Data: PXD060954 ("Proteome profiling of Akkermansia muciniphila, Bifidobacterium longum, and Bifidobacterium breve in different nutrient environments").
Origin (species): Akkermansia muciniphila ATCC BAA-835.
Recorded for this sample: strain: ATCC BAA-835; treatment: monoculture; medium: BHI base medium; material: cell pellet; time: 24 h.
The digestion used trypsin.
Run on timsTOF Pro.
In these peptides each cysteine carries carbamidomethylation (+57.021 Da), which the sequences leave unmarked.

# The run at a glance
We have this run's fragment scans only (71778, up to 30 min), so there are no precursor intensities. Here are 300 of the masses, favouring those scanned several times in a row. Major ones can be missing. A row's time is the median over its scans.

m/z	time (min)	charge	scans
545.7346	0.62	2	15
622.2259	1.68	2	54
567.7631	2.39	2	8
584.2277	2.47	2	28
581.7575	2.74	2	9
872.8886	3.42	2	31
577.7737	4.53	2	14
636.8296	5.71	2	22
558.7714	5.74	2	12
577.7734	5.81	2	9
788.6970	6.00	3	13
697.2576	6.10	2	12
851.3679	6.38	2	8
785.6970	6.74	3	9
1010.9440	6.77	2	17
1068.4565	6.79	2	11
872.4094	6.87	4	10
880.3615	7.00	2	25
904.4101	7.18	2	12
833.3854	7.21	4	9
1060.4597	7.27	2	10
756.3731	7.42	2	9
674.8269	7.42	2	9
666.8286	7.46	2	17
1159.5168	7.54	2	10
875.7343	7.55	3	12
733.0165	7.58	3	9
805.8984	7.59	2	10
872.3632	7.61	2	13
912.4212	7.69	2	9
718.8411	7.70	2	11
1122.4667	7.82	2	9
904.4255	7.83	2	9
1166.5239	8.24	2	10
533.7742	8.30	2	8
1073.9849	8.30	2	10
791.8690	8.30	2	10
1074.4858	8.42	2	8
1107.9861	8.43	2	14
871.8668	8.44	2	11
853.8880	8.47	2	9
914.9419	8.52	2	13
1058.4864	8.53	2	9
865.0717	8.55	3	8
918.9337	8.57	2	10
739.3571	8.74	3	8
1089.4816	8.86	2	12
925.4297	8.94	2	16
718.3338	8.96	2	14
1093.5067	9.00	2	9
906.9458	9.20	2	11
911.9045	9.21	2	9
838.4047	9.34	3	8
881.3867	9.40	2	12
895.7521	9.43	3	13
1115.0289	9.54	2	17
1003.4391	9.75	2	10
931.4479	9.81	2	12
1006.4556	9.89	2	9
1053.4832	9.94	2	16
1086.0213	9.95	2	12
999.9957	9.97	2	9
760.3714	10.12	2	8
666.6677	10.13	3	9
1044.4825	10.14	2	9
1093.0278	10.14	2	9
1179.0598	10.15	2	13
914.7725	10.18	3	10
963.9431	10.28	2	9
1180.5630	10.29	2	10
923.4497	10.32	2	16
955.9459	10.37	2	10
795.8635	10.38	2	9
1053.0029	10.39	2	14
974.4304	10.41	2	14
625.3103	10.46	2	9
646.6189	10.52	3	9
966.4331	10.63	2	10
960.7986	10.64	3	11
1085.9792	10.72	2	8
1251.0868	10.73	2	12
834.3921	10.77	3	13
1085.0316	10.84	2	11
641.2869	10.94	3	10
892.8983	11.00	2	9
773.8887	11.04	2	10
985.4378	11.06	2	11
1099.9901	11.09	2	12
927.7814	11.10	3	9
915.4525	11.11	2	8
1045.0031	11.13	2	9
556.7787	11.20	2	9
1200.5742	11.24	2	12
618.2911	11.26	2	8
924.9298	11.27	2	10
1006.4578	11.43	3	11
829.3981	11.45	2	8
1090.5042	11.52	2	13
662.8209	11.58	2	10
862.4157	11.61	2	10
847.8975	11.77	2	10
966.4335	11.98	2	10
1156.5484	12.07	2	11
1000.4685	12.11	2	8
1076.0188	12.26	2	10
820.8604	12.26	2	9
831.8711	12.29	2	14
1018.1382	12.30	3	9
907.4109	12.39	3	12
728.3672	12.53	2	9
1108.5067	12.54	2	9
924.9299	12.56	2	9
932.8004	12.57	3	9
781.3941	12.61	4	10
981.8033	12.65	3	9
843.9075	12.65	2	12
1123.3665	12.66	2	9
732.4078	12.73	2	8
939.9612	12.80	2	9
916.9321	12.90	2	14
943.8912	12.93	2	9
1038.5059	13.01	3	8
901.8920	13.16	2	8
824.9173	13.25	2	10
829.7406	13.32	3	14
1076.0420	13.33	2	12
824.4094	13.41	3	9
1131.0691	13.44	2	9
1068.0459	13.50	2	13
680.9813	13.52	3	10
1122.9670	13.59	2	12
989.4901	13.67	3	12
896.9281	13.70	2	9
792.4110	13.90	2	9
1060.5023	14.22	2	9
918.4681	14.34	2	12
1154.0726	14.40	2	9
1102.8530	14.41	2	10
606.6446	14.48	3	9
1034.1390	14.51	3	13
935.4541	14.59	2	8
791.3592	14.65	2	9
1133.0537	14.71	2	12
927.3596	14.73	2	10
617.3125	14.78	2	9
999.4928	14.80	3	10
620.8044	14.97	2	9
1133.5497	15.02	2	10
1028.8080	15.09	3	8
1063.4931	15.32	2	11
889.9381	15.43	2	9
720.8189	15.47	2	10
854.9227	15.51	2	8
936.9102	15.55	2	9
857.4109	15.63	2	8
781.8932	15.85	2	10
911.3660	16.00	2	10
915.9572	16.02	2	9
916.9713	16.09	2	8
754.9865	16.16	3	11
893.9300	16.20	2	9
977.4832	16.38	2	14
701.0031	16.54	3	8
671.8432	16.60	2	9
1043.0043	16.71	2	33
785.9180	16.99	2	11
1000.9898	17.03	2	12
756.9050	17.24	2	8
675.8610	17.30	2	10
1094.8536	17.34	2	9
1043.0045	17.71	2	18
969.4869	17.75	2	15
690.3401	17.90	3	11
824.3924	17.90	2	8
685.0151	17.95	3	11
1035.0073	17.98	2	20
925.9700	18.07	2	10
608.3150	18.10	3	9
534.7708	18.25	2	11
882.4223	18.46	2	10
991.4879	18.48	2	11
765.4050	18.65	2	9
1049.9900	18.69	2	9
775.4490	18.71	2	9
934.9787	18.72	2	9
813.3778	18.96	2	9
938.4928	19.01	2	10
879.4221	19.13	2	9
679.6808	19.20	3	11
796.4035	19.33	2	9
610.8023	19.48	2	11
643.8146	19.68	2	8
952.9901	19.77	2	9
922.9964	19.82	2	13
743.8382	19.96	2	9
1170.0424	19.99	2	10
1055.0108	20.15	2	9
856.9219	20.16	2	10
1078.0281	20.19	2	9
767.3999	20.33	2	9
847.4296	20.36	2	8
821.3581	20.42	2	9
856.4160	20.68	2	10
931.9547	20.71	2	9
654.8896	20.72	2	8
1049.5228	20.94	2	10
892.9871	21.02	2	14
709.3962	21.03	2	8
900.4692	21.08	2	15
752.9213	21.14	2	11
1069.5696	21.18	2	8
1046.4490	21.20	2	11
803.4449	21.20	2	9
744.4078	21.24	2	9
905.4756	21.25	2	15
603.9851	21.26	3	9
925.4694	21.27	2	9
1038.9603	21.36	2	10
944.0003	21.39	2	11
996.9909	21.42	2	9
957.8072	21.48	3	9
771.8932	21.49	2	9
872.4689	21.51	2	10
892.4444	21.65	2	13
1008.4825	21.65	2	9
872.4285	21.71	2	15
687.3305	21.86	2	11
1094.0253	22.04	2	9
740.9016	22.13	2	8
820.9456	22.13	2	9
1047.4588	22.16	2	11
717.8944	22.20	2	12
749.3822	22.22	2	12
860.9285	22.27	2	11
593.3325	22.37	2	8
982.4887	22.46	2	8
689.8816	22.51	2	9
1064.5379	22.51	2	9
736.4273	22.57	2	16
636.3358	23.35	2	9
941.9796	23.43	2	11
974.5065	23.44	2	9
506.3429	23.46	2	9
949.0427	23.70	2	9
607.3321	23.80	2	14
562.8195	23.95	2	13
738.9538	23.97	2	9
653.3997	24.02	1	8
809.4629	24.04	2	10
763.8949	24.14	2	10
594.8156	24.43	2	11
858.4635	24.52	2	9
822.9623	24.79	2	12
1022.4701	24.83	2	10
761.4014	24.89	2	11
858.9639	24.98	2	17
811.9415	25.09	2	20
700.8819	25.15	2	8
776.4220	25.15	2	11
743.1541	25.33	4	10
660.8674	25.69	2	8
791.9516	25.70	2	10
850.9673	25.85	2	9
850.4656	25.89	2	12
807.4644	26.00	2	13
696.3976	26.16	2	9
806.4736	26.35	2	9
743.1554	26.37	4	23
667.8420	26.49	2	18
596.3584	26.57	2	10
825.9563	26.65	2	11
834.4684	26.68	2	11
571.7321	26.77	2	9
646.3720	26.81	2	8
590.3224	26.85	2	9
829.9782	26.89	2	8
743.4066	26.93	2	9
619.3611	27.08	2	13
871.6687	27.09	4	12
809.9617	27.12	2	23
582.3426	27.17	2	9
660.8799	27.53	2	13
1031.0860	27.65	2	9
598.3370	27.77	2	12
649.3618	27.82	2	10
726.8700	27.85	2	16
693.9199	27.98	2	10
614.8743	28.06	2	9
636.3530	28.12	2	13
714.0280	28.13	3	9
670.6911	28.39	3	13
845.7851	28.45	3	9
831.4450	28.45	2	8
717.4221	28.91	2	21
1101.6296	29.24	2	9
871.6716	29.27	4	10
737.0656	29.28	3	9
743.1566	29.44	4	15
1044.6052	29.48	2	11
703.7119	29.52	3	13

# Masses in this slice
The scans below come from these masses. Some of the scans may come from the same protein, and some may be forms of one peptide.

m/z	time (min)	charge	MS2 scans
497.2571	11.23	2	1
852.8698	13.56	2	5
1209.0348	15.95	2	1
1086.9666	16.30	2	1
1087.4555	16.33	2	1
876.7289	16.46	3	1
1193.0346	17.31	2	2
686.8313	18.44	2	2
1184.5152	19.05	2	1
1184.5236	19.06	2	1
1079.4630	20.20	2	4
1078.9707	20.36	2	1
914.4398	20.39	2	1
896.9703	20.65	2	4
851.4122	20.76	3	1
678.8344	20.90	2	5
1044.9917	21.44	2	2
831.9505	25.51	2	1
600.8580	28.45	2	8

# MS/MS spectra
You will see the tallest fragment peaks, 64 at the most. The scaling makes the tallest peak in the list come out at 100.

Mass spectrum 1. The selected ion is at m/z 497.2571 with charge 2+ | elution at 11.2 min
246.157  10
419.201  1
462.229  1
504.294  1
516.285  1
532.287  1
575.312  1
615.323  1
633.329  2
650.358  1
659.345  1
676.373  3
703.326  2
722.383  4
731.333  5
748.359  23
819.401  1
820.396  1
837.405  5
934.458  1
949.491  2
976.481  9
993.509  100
Assignment: RDFLTDAR
Certainty: 0.99
Next best: -
From: Release factor glutamine methyltransferase (prmC, B2ULA0)
Matched peaks: 246.157 (y2); 462.229 (y4); 575.312 (y5); 722.383 (y6); 837.405 (y7); 419.201 (b3); 532.287 (b4); 633.329 (b5); 748.359 (b6); 819.401 (b7); 615.323 (b5-H2O); 731.333 (b6-NH3); 504.294 (a4); 993.509 (p)

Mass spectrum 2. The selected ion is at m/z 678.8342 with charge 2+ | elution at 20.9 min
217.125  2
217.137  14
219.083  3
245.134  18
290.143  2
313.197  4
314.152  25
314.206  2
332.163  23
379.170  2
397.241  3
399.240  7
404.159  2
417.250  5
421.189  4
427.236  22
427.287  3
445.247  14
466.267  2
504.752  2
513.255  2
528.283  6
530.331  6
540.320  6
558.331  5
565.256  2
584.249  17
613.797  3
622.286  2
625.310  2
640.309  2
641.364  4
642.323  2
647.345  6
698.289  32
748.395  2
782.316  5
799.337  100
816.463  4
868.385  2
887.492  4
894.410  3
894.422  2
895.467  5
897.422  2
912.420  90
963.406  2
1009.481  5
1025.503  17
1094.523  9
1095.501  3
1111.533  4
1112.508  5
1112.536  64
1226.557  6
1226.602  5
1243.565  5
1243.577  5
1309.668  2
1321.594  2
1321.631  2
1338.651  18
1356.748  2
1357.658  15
Assignment: IMSILTNYMDR
Certainty: 0.99
Next best: -
From: Prepilin-type N-terminal cleavage/methylation domain-containing protein (Amuc_0745, B2UQ46)
Matched peaks: 290.143 (y2); 421.189 (y3); 584.249 (y4); 698.289 (y5); 799.337 (y6); 912.420 (y7); 1025.503 (y8); 513.255 (y8++); 1112.536 (y9); 1243.577 (y10); 622.286 (y10++); 245.134 (b2); 332.163 (b3); 445.247 (b4); 558.331 (b5); 404.159 (y3-NH3); 782.316 (y6-NH3); 894.410 (y7-H2O); 1094.523 (y9-H2O); 1095.501 (y9-NH3); 1226.557 (y10-NH3); 314.152 (b3-H2O); 427.236 (b4-H2O); 540.320 (b5-H2O); 641.364 (b6-H2O); 217.137 (a2); 417.250 (a4); 530.331 (a5); 314.206 (int SIL)

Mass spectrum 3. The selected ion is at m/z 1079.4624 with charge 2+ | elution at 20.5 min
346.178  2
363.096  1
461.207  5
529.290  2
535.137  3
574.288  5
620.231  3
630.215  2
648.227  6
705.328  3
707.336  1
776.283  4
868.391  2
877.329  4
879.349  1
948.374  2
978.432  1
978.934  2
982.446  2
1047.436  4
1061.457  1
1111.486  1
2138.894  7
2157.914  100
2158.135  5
Assignment: SDCN(deam)GLQTAVENYMLDNGR
Certainty: 0.95
Next best: -
From: Prepilin-type N-terminal cleavage/methylation domain-containing protein (Amuc_0745, B2UQ46)
Matched peaks: 346.178 (y3); 461.207 (y4); 574.288 (y5); 705.328 (y6); 868.391 (y7); 982.446 (y8); 1111.486 (y9); 978.432 (y17++); 363.096 (b3); 535.137 (b5); 648.227 (b6); 776.283 (b7); 877.329 (b8); 948.374 (b9); 1047.436 (b10); 630.215 (b6-H2O); 620.231 (a6); 2157.914 (p); 978.934 (y17++ M+1)

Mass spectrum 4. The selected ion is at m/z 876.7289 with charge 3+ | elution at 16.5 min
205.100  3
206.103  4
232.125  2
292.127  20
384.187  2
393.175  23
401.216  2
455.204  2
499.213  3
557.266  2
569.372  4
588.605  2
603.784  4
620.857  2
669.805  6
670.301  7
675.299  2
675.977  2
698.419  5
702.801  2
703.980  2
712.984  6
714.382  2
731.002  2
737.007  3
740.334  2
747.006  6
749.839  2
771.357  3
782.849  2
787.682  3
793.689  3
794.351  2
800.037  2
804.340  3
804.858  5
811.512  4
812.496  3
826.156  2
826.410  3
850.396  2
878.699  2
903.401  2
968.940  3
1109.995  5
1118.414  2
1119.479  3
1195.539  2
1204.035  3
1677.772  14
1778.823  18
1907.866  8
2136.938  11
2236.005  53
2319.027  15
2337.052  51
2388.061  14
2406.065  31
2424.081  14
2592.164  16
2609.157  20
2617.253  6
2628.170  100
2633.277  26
Assignment: DKQGSTADGHINNPELTEDNVTSW
Certainty: 0.90
Next best: -
From: Prepilin-type N-terminal cleavage/methylation domain-containing protein (Amuc_0745, B2UQ46)
Matched peaks: 292.127 (y2); 393.175 (y3); 499.213 (b10++); 669.805 (b13++); 782.849 (b15++); 1677.772 (b16); 1778.823 (b17); 1907.866 (b18); 2136.938 (b20); 2236.005 (b21); 2337.052 (b22); 2424.081 (b23); 206.103 (b4-H2O++); 1109.995 (b21-NH3++); 2319.027 (b22-H2O); 2406.065 (b23-H2O); 1204.035 (b23-NH3++); 2628.170 (p); 401.216 (int KQGS); 670.301 (b13++ M+1)

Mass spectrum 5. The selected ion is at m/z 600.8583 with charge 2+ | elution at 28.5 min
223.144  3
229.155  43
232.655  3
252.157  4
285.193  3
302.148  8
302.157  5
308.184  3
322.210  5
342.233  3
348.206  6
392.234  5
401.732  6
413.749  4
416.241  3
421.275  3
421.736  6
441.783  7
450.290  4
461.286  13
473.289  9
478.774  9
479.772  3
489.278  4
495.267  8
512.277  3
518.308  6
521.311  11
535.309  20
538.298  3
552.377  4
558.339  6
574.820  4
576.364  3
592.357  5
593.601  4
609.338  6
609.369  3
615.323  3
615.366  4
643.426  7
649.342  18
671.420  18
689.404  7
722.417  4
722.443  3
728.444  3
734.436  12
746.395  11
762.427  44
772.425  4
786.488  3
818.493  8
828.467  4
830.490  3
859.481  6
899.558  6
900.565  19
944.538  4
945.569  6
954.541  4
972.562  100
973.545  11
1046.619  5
Assignment: unidentified

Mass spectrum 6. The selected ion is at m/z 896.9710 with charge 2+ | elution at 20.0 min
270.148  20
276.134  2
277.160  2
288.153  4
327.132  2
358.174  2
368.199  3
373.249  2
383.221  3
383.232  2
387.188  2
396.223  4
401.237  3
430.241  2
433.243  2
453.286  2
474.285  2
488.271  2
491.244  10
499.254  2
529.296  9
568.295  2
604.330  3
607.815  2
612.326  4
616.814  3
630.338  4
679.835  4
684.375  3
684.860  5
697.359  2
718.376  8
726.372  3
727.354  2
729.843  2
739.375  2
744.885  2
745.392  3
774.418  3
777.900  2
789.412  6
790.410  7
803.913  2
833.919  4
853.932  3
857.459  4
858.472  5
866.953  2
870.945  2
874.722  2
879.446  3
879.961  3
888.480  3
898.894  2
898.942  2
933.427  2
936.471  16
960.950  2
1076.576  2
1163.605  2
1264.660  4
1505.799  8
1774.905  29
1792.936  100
Assignment: VSTIQTNLFANISQEK
Certainty: 0.99
Next best: -
From: Release factor glutamine methyltransferase (prmC, B2ULA0)
Matched peaks: 491.244 (y4); 604.330 (y5); 718.376 (y6); 789.412 (y7); 936.471 (y8); 1163.605 (y10); 1264.660 (y11); 1505.799 (y13); 803.913 (y14++); 288.153 (b3); 401.237 (b4); 529.296 (b5); 630.338 (b6); 857.459 (b8); 387.188 (y3-NH3); 744.885 (y13-NH3++); 270.148 (b3-H2O); 383.232 (b4-H2O); 612.326 (b6-H2O); 726.372 (b7-H2O); 727.354 (b7-NH3); 888.480 (p-NH3++); 1792.936 (p); 745.392 (y13-NH3++ M+1)

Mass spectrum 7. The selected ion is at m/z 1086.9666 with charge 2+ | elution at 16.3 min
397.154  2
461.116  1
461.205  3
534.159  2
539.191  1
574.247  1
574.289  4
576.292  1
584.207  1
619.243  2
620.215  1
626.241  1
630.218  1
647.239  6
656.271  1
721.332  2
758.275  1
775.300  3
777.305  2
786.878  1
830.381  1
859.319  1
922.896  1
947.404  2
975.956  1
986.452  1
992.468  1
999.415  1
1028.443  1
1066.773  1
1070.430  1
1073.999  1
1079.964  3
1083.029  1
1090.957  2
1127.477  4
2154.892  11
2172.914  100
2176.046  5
Assignment: SDCNGLQTAVENYM(ox)LDNGR
Certainty: 0.90
Next best: -
From: Prepilin-type N-terminal cleavage/methylation domain-containing protein (Amuc_0745, B2UQ46)
Matched peaks: 461.205 (y4); 574.289 (y5); 721.332 (y6); 1127.477 (y9); 534.159 (b5); 647.239 (b6); 775.300 (b7); 947.404 (b9); 630.218 (b6-NH3); 758.275 (b7-NH3); 859.319 (b8-NH3); 1028.443 (b10-H2O); 619.243 (a6); 2172.914 (p)

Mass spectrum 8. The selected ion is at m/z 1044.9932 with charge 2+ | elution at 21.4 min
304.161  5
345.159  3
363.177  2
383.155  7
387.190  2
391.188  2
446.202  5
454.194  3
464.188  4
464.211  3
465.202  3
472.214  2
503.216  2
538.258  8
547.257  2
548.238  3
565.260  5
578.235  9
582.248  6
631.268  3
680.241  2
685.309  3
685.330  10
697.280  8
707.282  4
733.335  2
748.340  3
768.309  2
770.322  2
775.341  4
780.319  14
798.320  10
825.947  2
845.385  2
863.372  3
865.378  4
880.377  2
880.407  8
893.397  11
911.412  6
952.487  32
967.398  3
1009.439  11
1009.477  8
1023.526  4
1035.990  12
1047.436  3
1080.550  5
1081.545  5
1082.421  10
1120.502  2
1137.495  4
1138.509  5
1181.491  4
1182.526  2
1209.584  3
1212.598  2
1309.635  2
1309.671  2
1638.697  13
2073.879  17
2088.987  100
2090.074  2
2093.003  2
Assignment: FNTTTTDVEGAPGLFFESR
Certainty: 0.99
Next best: -
From: Prepilin-type N-terminal cleavage/methylation domain-containing protein (Amuc_0745, B2UQ46)
Matched peaks: 391.188 (y3); 538.258 (y4); 685.330 (y5); 952.487 (y8); 1023.526 (y9); 1080.550 (y10); 1209.584 (y11); 464.211 (b4); 565.260 (b5); 880.407 (b8); 1009.439 (b9); 1137.495 (b11); 345.159 (b3-H2O); 446.202 (b4-H2O); 547.257 (b5-H2O); 548.238 (b5-NH3); 863.372 (b8-NH3); 1035.990 (p-H2O++); 2088.987 (p); 1081.545 (y10 M+1)

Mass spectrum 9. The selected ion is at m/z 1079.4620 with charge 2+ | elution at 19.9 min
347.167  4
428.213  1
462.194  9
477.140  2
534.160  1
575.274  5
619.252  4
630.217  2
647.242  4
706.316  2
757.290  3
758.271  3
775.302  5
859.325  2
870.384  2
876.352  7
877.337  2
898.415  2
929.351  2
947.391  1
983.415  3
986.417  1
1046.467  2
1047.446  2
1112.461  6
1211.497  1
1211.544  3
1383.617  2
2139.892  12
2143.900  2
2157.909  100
Relative to scan 7, this peptide measures about 15.01 Da lighter. Recurring here: scan 7's b5, b6, b7 and b9. Shifted by that mass: that scan's y6 to 706.316, y9 to 1112.461.
Assignment: SDCNGLQTAVENYMLDN(deam)GR
Certainty: 0.95
Next best: -
From: Prepilin-type N-terminal cleavage/methylation domain-containing protein (Amuc_0745, B2UQ46)
Matched peaks: 347.167 (y3); 462.194 (y4); 575.274 (y5); 706.316 (y6); 983.415 (y8); 1112.461 (y9); 1211.544 (y10); 1383.617 (y12); 898.415 (y16++); 477.140 (b4); 534.160 (b5); 647.242 (b6); 775.302 (b7); 876.352 (b8); 947.391 (b9); 1046.467 (b10); 630.217 (b6-NH3); 757.290 (b7-H2O); 758.271 (b7-NH3); 859.325 (b8-NH3); 619.252 (a6); 2157.909 (p)

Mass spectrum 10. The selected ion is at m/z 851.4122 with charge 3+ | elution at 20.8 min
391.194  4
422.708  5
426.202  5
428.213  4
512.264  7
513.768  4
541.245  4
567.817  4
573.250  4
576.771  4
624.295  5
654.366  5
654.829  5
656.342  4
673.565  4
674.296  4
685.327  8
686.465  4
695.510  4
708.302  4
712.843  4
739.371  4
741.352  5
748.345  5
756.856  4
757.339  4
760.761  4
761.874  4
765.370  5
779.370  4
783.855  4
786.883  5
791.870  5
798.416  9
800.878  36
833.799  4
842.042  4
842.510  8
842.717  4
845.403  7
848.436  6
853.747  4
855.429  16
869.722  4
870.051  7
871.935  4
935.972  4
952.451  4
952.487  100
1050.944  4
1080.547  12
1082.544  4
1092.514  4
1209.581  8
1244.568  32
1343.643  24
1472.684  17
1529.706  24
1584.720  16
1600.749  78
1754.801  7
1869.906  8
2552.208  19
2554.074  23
Against scan 8, this peptide measures about 463.24 Da heavier. The peaks in common include scan 8's y3, y5, y8, y10 and y11. Moved by the same mass: scan 8's b8 to 1343.643 (b12 here), b9 to 1472.684 (b13 here), b11 to 1600.749 (b15 here).
Assignment: KTAYFNTTTTDVEGAPGLFFESR
Certainty: 0.90
Next best: -
From: Prepilin-type N-terminal cleavage/methylation domain-containing protein (Amuc_0745, B2UQ46)
Matched peaks: 391.194 (y3); 685.327 (y5); 798.416 (y6); 855.429 (y7); 952.487 (y8); 512.264 (y9++); 1080.547 (y10); 1209.581 (y11); 654.829 (y12++); 1244.568 (b11); 1343.643 (b12); 1472.684 (b13); 1529.706 (b14); 765.370 (b14++); 1600.749 (b15); 800.878 (b15++); 1754.801 (b17); 756.856 (b14-NH3++); 791.870 (b15-H2O++); 845.403 (p-H2O+++); 2552.208 (p)

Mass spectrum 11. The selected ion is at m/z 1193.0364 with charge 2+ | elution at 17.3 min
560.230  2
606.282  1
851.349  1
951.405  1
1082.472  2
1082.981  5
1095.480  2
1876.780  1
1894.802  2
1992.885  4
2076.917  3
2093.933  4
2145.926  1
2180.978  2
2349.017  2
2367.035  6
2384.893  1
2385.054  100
Compared with scan 4, the neutral mass is about 243.11 Da lighter. Shifted by that mass: that scan's b21 to 1992.885 (b19 here), b22 to 2093.933 (b20 here), b23 to 2180.978 (b21 here).
Assignment: QGSTADGHINNPELTEDNVTSW
Certainty: 0.90
Next best: -
From: Prepilin-type N-terminal cleavage/methylation domain-containing protein (Amuc_0745, B2UQ46)
Matched peaks: 606.282 (y5); 951.405 (y8); 560.230 (b6); 1095.480 (b11); 1992.885 (b19); 2093.933 (b20); 2180.978 (b21); 1876.780 (b18-NH3); 2076.917 (b20-NH3); 1082.472 (b21-NH3++); 2385.054 (p)

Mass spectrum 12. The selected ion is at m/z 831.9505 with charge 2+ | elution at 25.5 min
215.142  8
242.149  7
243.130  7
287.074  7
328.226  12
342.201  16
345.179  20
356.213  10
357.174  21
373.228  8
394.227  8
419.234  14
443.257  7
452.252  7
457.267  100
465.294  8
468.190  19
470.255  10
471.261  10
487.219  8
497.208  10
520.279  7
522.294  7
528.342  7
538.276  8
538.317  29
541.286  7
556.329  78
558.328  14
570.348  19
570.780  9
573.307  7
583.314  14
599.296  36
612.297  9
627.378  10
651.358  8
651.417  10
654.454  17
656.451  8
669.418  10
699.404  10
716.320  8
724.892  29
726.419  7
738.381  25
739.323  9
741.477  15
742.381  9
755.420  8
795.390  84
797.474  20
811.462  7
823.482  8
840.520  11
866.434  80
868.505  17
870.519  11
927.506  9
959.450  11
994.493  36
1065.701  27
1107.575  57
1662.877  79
Assignment: TLLEVLQAGTDYLAR
Certainty: 0.99
Next best: -
From: Release factor glutamine methyltransferase (prmC, B2ULA0)
Matched peaks: 522.294 (y4); 738.381 (y6); 795.390 (y7); 866.434 (y8); 994.493 (y9); 1107.575 (y10); 724.892 (y13++); 215.142 (b2); 328.226 (b3); 457.267 (b4); 556.329 (b5); 669.418 (b6); 797.474 (b7); 868.505 (b8); 538.317 (b5-H2O); 651.417 (b6-H2O); 840.520 (a8); 242.149 (int LQ); 342.201 (int LEV)

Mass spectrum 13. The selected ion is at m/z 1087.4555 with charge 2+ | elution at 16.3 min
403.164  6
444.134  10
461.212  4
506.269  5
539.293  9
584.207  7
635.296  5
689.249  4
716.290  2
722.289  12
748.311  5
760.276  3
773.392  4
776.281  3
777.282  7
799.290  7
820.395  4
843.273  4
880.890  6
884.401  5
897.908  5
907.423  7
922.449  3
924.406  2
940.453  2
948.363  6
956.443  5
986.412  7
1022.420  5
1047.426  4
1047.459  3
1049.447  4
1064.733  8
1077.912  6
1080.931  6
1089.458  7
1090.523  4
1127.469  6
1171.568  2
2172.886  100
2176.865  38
Against scan 7, the neutral mass is about 0.98 Da heavier. The peaks in common include that scan's y4 and y9. Moved by the same mass: that scan's b7 to 776.281, b9 to 948.363.
Assignment: SDCN(deam)GLQTAVENYM(ox)LDNGR
Certainty: 0.70
Next best: -
From: Prepilin-type N-terminal cleavage/methylation domain-containing protein (Amuc_0745, B2UQ46), if the peptide is right
Matched peaks: 461.212 (y4); 884.401 (y7); 1127.469 (y9); 820.395 (y14++); 986.412 (y17++); 776.281 (b7); 948.363 (b9); 1047.426 (b10); 897.908 (y16-NH3++)

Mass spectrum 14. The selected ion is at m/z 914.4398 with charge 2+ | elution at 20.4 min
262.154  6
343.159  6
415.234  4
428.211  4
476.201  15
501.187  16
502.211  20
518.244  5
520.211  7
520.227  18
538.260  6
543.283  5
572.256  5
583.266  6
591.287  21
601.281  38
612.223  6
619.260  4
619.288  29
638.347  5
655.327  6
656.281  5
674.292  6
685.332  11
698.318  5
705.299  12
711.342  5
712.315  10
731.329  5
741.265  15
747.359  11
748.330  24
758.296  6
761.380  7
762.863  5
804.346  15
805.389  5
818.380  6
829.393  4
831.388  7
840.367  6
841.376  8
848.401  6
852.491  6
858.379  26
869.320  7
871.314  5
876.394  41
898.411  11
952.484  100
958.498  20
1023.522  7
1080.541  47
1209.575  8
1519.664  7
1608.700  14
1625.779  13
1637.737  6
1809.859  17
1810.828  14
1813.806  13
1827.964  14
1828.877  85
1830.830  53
Against scan 8, the neutral mass is about 261.11 Da lighter. The peaks in common include scan 8's y4, y5, y8, y9, y10 and y11. Moved by the same mass: that scan's b8 to 619.288 (b6 here), b9 to 748.330 (b7 here), b11 to 876.394 (b9 here).
Assignment: TTTTDVEGAPGLFFESR
Certainty: 0.99
Next best: -
From: Prepilin-type N-terminal cleavage/methylation domain-containing protein (Amuc_0745, B2UQ46)
Matched peaks: 262.154 (y2); 538.260 (y4); 685.332 (y5); 952.484 (y8); 1023.522 (y9); 1080.541 (y10); 1209.575 (y11); 762.863 (y14++); 1625.779 (y15); 520.227 (b5); 619.288 (b6); 748.330 (b7); 876.394 (b9); 502.211 (b5-H2O); 601.281 (b6-H2O); 858.379 (b9-H2O); 848.401 (a9); 415.234 (int PGLF)

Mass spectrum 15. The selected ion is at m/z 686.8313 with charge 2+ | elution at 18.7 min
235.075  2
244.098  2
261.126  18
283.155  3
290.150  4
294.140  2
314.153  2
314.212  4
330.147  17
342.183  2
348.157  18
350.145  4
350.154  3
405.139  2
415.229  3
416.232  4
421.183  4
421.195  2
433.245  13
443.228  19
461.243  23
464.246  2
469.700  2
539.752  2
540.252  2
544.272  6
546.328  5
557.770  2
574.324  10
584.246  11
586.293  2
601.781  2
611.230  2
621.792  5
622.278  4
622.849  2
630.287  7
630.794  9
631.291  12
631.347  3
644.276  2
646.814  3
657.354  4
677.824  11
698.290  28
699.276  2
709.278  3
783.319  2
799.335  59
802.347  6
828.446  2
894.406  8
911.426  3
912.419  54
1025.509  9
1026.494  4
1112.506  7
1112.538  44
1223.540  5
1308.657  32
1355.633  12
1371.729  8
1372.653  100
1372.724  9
Relative to scan 2, this peptide measures about 15.99 Da heavier. The peaks in common include scan 2's y3, y4, y5, y6, y7, y8 and y9. Shifted by that mass, divided by the ion's charge: that scan's b2 to 261.126, b3 to 348.157, b4 to 461.243, b5 to 574.324, y10++ to 630.287.
Assignment: IM(ox)SILTNYMDR
Certainty: 0.99
Next best: -
From: Prepilin-type N-terminal cleavage/methylation domain-containing protein (Amuc_0745, B2UQ46)
Matched peaks: 421.183 (y3); 584.246 (y4); 698.290 (y5); 799.335 (y6); 912.419 (y7); 1025.509 (y8); 1112.538 (y9); 630.287 (y10++); 261.126 (b2); 348.157 (b3); 461.243 (b4); 574.324 (b5); 894.406 (y7-H2O); 330.147 (b3-H2O); 443.228 (b4-H2O); 657.354 (b6-H2O); 433.245 (a4); 546.328 (a5); 677.824 (p-H2O++); 1372.653 (p); 235.075 (int M(ox)S); 630.794 (y10++ M+1); 631.291 (y10++ M+2)

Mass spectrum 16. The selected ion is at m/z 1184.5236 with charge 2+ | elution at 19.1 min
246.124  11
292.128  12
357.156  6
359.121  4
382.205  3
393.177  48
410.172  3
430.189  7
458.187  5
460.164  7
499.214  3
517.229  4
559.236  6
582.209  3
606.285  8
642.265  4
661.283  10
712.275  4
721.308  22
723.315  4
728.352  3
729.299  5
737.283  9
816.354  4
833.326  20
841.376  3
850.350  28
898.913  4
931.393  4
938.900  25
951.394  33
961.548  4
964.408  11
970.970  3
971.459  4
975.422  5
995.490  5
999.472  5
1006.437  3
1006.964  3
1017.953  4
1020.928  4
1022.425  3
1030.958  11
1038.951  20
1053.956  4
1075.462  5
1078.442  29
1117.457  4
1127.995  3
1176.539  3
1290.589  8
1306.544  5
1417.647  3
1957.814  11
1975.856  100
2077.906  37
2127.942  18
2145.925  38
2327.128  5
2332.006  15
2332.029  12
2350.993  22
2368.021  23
Against scan 11, the neutral mass is about 17.03 Da lighter. Shared peaks include scan 11's y5 and y8. Moved by the same mass: scan 11's b11 to 1078.442, b19 to 1975.856.
Assignment: (pyro)-QGSTADGHINNPELTEDNVTSW
Certainty: 0.90
Next best: -
From: Prepilin-type N-terminal cleavage/methylation domain-containing protein (Amuc_0745, B2UQ46)
Matched peaks: 292.128 (y2); 393.177 (y3); 606.285 (y5); 721.308 (y6); 850.350 (y7); 951.394 (y8); 1290.589 (y11); 1006.437 (y18++); 737.283 (b8); 964.408 (b10); 1078.442 (b11); 1417.647 (b14); 938.900 (b18++); 1975.856 (b19); 1038.951 (b20++); 833.326 (y7-NH3); 410.172 (b5-H2O); 582.209 (b7-H2O); 1957.814 (b19-H2O); 2145.925 (b21-H2O); 2368.021 (p); 430.189 (int DNVT); 458.187 (int EDNV); 460.164 (int TEDN)

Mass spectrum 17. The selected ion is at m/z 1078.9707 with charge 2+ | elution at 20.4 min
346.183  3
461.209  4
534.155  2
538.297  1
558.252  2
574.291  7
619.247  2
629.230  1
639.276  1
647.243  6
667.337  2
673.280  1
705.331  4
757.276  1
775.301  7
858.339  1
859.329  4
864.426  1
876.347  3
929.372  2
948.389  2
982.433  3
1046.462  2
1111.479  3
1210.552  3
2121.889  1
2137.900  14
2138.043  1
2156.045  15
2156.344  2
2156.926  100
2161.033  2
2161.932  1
Relative to scan 9, this peptide measures about 0.98 Da lighter. Recurring here: scan 9's b5, b6, b7, b8 and b10. Shifted by that mass: that scan's y3 to 346.183, y4 to 461.209, y5 to 574.291, y6 to 705.331, y8 to 982.433.
Assignment: SDCNGLQTAVENYMLDNGR
Certainty: 0.99
Next best: -
From: Prepilin-type N-terminal cleavage/methylation domain-containing protein (Amuc_0745, B2UQ46)
Matched peaks: 346.183 (y3); 461.209 (y4); 574.291 (y5); 705.331 (y6); 982.433 (y8); 1111.479 (y9); 1210.552 (y10); 534.155 (b5); 647.243 (b6); 775.301 (b7); 876.347 (b8); 1046.462 (b10); 629.230 (b6-H2O); 858.339 (b8-H2O); 859.329 (b8-NH3); 929.372 (b9-H2O); 619.247 (a6); 2156.926 (p)
Another precursor seems to contribute: TNDVAGDGTTTATVLAESIYR/2 at m/z 1078.03, with 538.297 (y4); 558.252 (b6); 667.337 (y5); 673.280 (b7)

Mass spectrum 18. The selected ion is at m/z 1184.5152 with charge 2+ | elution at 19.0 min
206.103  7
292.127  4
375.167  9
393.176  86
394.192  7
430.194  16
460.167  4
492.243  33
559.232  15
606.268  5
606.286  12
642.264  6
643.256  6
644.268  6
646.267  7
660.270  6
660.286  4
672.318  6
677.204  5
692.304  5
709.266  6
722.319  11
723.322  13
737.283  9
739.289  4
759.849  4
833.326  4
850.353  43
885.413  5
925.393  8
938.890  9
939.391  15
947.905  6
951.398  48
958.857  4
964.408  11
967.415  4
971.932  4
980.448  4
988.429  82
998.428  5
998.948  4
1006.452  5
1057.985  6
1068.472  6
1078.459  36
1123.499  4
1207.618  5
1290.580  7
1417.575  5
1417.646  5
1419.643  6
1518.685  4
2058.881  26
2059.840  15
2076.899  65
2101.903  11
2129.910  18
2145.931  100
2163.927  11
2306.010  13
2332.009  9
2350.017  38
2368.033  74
The same precursor as scan 16 and at about the same time. Recurring here: scan 16's b14, b18++, y2, y3, y5, y8, y11 and y18++.
Assignment: (pyro)-QGSTADGHINNPELTEDNVTSW
Certainty: 0.99
Next best: -
From: Prepilin-type N-terminal cleavage/methylation domain-containing protein (Amuc_0745, B2UQ46)
Matched peaks: 292.127 (y2); 393.176 (y3); 492.243 (y4); 606.286 (y5); 951.398 (y8); 1290.580 (y11); 1006.452 (y18++); 737.283 (b8); 850.353 (b9); 964.408 (b10); 1078.459 (b11); 1417.646 (b14); 1518.685 (b15); 759.849 (b15++); 938.890 (b18++); 988.429 (b19++); 2076.899 (b20); 2163.927 (b21); 375.167 (y3-H2O); 833.326 (b9-NH3); 644.268 (b13-NH3++); 2058.881 (b20-H2O); 2145.931 (b21-H2O); 2368.033 (p); 430.194 (int DNVT); 460.167 (int TEDN); 939.391 (b18++ M+1)

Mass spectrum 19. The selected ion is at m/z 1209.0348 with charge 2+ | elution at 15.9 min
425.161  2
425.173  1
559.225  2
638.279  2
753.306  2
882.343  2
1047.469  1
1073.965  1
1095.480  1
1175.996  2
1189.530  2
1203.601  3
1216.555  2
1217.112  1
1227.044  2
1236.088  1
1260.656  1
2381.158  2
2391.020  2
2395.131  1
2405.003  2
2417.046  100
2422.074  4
Assignment: QGSTADGHINNPELTEDNVTSW(diox)
Certainty: 0.40
Next best: -
From: Prepilin-type N-terminal cleavage/methylation domain-containing protein (Amuc_0745, B2UQ46), if the peptide is right
Matched peaks: 425.161 (y3); 638.279 (y5); 753.306 (y6); 882.343 (y7); 1095.480 (b11); 1047.469 (b20++); 2417.046 (p)

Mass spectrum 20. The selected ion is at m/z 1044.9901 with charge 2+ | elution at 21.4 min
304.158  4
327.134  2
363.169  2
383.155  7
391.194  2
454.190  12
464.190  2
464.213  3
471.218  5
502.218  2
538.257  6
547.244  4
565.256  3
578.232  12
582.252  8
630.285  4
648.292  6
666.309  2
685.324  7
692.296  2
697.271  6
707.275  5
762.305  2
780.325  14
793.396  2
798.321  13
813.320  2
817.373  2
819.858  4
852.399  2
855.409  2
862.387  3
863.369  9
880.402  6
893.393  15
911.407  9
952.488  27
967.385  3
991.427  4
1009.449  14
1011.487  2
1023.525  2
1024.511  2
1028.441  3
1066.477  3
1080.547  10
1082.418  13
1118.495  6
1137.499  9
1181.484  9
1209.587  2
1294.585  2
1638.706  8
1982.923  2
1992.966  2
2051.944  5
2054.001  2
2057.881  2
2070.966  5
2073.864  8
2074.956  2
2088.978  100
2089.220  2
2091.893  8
The same precursor as scan 8 and at about the same time. The peaks in common include scan 8's b11, y3, y4, y5, y8, y9, y10 and y11.
Assignment: FNTTTTDVEGAPGLFFESR
Certainty: 0.99
Next best: -
From: Prepilin-type N-terminal cleavage/methylation domain-containing protein (Amuc_0745, B2UQ46)
Matched peaks: 391.194 (y3); 538.257 (y4); 685.324 (y5); 952.488 (y8); 1023.525 (y9); 1080.547 (y10); 1209.587 (y11); 363.169 (b3); 464.213 (b4); 565.256 (b5); 666.309 (b6); 880.402 (b8); 1009.449 (b9); 1066.477 (b10); 1137.499 (b11); 855.409 (y16-NH3++); 547.244 (b5-H2O); 648.292 (b6-H2O); 862.387 (b8-H2O); 863.369 (b8-NH3); 991.427 (b9-H2O); 2088.978 (p)

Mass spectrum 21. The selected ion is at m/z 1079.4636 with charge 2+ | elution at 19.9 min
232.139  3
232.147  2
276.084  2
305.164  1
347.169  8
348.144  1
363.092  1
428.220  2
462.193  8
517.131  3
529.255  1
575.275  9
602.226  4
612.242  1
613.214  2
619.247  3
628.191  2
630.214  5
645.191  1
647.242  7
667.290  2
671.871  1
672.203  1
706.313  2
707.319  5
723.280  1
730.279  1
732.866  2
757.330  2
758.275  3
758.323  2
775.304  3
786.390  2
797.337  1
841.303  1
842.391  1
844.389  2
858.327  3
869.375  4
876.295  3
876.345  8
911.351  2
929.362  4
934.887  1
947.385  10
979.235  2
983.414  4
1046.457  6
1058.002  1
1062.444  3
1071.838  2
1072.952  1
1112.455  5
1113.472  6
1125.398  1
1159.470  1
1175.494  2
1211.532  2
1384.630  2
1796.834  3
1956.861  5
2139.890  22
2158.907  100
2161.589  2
Same precursor as scan 9 and at about the same time. Shared peaks include that scan's b10, y3, y4, y5, y6, y8, y9 and y10.
Assignment: SDCNGLQTAVENYMLDN(deam)GR
Certainty: 0.99
Next best: -
From: Prepilin-type N-terminal cleavage/methylation domain-containing protein (Amuc_0745, B2UQ46)
Matched peaks: 232.139 (y2); 347.169 (y3); 462.193 (y4); 575.275 (y5); 706.313 (y6); 869.375 (y7); 983.414 (y8); 1112.455 (y9); 1211.532 (y10); 363.092 (b3); 647.242 (b6); 775.304 (b7); 876.345 (b8); 947.385 (b9); 1046.457 (b10); 1175.494 (b11); 517.131 (b5-NH3); 630.214 (b6-NH3); 758.275 (b7-NH3); 858.327 (b8-H2O); 929.362 (b9-H2O); 619.247 (a6)

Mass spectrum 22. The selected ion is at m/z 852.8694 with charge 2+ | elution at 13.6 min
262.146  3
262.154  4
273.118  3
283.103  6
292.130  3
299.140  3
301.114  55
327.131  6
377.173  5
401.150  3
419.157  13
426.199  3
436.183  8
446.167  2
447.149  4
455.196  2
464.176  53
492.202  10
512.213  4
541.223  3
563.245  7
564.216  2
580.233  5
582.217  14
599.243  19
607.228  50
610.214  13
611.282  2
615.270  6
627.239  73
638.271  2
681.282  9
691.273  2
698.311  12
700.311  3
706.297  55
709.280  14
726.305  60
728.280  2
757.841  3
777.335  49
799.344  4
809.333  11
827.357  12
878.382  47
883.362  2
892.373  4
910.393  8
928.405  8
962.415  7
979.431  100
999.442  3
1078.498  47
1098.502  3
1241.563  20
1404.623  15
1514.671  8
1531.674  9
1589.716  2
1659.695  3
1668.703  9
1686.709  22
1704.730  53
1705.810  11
Assignment: DGQYYVTTAVDDDSR
Certainty: 0.99
Next best: -
From: Prepilin-type N-terminal cleavage/methylation domain-containing protein (Amuc_0745, B2UQ46)
Matched peaks: 262.154 (y2); 377.173 (y3); 492.202 (y4); 607.228 (y5); 706.297 (y6); 777.335 (y7); 878.382 (y8); 979.431 (y9); 1078.498 (y10); 1241.563 (y11); 1404.623 (y12); 1589.716 (y14); 301.114 (b3); 464.176 (b4); 627.239 (b5); 726.305 (b6); 827.357 (b7); 928.405 (b8); 999.442 (b9); 1098.502 (b10); 962.415 (y9-NH3); 1514.671 (y13-H2O); 757.841 (y13-H2O++); 283.103 (b3-H2O); 446.167 (b4-H2O); 447.149 (b4-NH3); 610.214 (b5-NH3); 709.280 (b6-NH3); 910.393 (b8-H2O); 273.118 (a3); 436.183 (a4); 599.243 (a5); 698.311 (a6); 1704.730 (p); 292.130 (int QY); 299.140 (int YY-CO); 327.131 (int YY); 426.199 (int YYV); 512.213 (int GQYY)

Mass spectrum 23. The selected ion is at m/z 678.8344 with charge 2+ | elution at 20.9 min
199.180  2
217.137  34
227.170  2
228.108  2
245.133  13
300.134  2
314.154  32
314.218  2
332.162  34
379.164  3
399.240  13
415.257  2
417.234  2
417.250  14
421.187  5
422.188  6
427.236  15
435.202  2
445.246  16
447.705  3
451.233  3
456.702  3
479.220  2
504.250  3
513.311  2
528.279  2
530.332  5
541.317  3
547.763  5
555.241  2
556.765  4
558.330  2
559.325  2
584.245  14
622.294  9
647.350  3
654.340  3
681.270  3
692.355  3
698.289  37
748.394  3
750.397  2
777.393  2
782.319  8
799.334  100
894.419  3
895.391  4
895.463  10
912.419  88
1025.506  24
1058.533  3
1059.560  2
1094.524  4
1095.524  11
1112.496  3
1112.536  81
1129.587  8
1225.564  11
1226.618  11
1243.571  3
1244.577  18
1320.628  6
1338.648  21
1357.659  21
The same precursor as scan 2 and at about the same time. The peaks in common include that scan's y4, y5, y6, y7, y8, y9, y10 and y10++.
Assignment: IMSILTNYMDR
Certainty: 0.99
Next best: -
From: Prepilin-type N-terminal cleavage/methylation domain-containing protein (Amuc_0745, B2UQ46)
Matched peaks: 421.187 (y3); 584.245 (y4); 698.289 (y5); 799.334 (y6); 912.419 (y7); 1025.506 (y8); 1112.536 (y9); 556.765 (y9++); 1243.571 (y10); 622.294 (y10++); 245.133 (b2); 332.162 (b3); 445.246 (b4); 558.330 (b5); 681.270 (y5-NH3); 782.319 (y6-NH3); 894.419 (y7-H2O); 895.391 (y7-NH3); 447.705 (y7-H2O++); 504.250 (y8-H2O++); 1094.524 (y9-H2O); 1095.524 (y9-NH3); 547.763 (y9-H2O++); 1225.564 (y10-H2O); 314.154 (b3-H2O); 427.236 (b4-H2O); 217.137 (a2); 417.250 (a4); 530.332 (a5)

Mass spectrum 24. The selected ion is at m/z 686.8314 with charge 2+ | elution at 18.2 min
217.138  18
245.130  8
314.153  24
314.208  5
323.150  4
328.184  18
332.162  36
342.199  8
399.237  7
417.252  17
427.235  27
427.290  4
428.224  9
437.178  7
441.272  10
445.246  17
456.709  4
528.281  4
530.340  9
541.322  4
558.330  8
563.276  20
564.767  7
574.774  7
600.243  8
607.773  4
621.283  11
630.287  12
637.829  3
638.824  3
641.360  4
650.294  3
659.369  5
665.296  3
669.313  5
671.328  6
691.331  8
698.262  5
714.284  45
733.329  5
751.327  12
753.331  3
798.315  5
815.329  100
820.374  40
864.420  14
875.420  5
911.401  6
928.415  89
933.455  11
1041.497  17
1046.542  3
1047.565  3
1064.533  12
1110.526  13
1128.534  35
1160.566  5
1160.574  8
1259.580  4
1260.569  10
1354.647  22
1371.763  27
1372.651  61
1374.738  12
Against scan 23, the neutral mass is about 15.99 Da heavier. The peaks in common include scan 23's b2, b3, b4 and b5. Moved by the same mass: that scan's y3 to 437.178, y4 to 600.243, y5 to 714.284, y6 to 815.329, y7 to 928.415.
Assignment: IMSILTNYM(ox)DR
Certainty: 0.99
Next best: -
From: Prepilin-type N-terminal cleavage/methylation domain-containing protein (Amuc_0745, B2UQ46)
Matched peaks: 437.178 (y3); 600.243 (y4); 714.284 (y5); 815.329 (y6); 928.415 (y7); 1041.497 (y8); 1128.534 (y9); 564.767 (y9++); 1259.580 (y10); 630.287 (y10++); 245.130 (b2); 332.162 (b3); 445.246 (b4); 558.330 (b5); 659.369 (b6); 864.420 (y7-CH4SO); 1064.533 (y9-CH4SO); 1110.526 (y9-H2O); 621.283 (y10-H2O++); 314.153 (b3-H2O); 427.235 (b4-H2O); 641.360 (b6-H2O); 217.138 (a2); 417.252 (a4); 1372.651 (p); 314.208 (int SIL)
Another precursor seems to contribute: VLDLLEQSTEAR/2 at m/z 687.36, with 328.184 (b3); 563.276 (y5); 691.331 (y6); 820.374 (y7); 933.455 (y8); 1046.542 (y9)

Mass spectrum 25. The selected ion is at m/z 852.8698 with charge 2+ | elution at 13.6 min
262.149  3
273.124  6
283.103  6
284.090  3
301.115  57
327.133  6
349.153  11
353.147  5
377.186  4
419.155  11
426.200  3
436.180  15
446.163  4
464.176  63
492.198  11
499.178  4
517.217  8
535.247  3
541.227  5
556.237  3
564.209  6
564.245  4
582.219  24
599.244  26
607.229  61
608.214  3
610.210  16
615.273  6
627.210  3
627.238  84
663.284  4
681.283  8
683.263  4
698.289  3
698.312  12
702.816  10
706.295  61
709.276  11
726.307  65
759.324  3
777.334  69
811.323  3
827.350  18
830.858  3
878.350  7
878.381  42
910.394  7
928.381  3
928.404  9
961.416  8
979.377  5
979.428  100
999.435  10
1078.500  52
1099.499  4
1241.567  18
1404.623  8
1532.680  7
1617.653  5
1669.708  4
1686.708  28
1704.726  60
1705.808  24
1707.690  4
Same precursor as scan 22 and at about the same time. Recurring here: scan 22's y5, y6, y7, y8, y9, y10, y11 and y12.
Assignment: DGQYYVTTAVDDDSR
Certainty: 0.99
Next best: -
From: Prepilin-type N-terminal cleavage/methylation domain-containing protein (Amuc_0745, B2UQ46)
Matched peaks: 262.149 (y2); 492.198 (y4); 607.229 (y5); 706.295 (y6); 777.334 (y7); 878.381 (y8); 979.428 (y9); 1078.500 (y10); 1241.567 (y11); 1404.623 (y12); 702.816 (y12++); 1532.680 (y13); 301.115 (b3); 464.176 (b4); 627.238 (b5); 726.307 (b6); 827.350 (b7); 928.404 (b8); 999.435 (b9); 759.324 (y7-H2O); 961.416 (y9-H2O); 283.103 (b3-H2O); 284.090 (b3-NH3); 446.163 (b4-H2O); 610.210 (b5-NH3); 709.276 (b6-NH3); 910.394 (b8-H2O); 436.180 (a4); 599.244 (a5); 698.312 (a6); 1704.726 (p); 327.133 (int YY); 426.200 (int YYV)

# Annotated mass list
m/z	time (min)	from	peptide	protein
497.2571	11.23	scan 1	RDFLTDAR	prmC
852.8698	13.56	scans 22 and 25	DGQYYVTTAVDDDSR	Prepilin-type N-terminal cleavage/methylation domain-containing protein (B2UQ46)
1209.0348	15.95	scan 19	QGSTADGHINNPELTEDNVTSW(diox) (only a guess)	Prepilin-type N-terminal cleavage/methylation domain-containing protein (B2UQ46), if the peptide is right
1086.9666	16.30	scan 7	SDCNGLQTAVENYM(ox)LDNGR	Prepilin-type N-terminal cleavage/methylation domain-containing protein (B2UQ46)
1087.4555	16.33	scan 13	SDCN(deam)GLQTAVENYM(ox)LDNGR (uncertain)	Prepilin-type N-terminal cleavage/methylation domain-containing protein (B2UQ46), if the peptide is right
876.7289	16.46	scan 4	DKQGSTADGHINNPELTEDNVTSW	Prepilin-type N-terminal cleavage/methylation domain-containing protein (B2UQ46)
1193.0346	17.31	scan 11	QGSTADGHINNPELTEDNVTSW	Prepilin-type N-terminal cleavage/methylation domain-containing protein (B2UQ46)
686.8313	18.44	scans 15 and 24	IM(ox)SILTNYMDR	Prepilin-type N-terminal cleavage/methylation domain-containing protein (B2UQ46)
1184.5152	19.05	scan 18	(pyro)-QGSTADGHINNPELTEDNVTSW	Prepilin-type N-terminal cleavage/methylation domain-containing protein (B2UQ46)
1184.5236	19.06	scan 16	(pyro)-QGSTADGHINNPELTEDNVTSW	Prepilin-type N-terminal cleavage/methylation domain-containing protein (B2UQ46)
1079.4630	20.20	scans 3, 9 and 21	SDCNGLQTAVENYMLDN(deam)GR	Prepilin-type N-terminal cleavage/methylation domain-containing protein (B2UQ46)
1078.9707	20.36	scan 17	SDCNGLQTAVENYMLDNGR	Prepilin-type N-terminal cleavage/methylation domain-containing protein (B2UQ46)
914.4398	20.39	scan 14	TTTTDVEGAPGLFFESR	Prepilin-type N-terminal cleavage/methylation domain-containing protein (B2UQ46)
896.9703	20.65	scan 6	VSTIQTNLFANISQEK	prmC
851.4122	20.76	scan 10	KTAYFNTTTTDVEGAPGLFFESR	Prepilin-type N-terminal cleavage/methylation domain-containing protein (B2UQ46)
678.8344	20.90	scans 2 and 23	IMSILTNYMDR	Prepilin-type N-terminal cleavage/methylation domain-containing protein (B2UQ46)
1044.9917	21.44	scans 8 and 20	FNTTTTDVEGAPGLFFESR	Prepilin-type N-terminal cleavage/methylation domain-containing protein (B2UQ46)
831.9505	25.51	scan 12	TLLEVLQAGTDYLAR	prmC
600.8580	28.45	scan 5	unassigned	-

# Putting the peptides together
- Scans 1, 6 and 12: 3 peptides of Release factor glutamine methyltransferase (prmC, B2ULA0). These scans cover residues 3-17, 83-90 and 165-180 of its 301 residues.
- Scans 2, 3, 4, 7, 8, 9, 10, 11, 14, 15, 16, 17, 18, 20, 21, 22, 23, 24 and 25: 8 peptides of Prepilin-type N-terminal cleavage/methylation domain-containing protein (Amuc_0745, B2UQ46). These scans cover residues 50-68, 85-110, 121-143 and 190-213 of its 213 residues. Scans 13 and 19 may belong here too.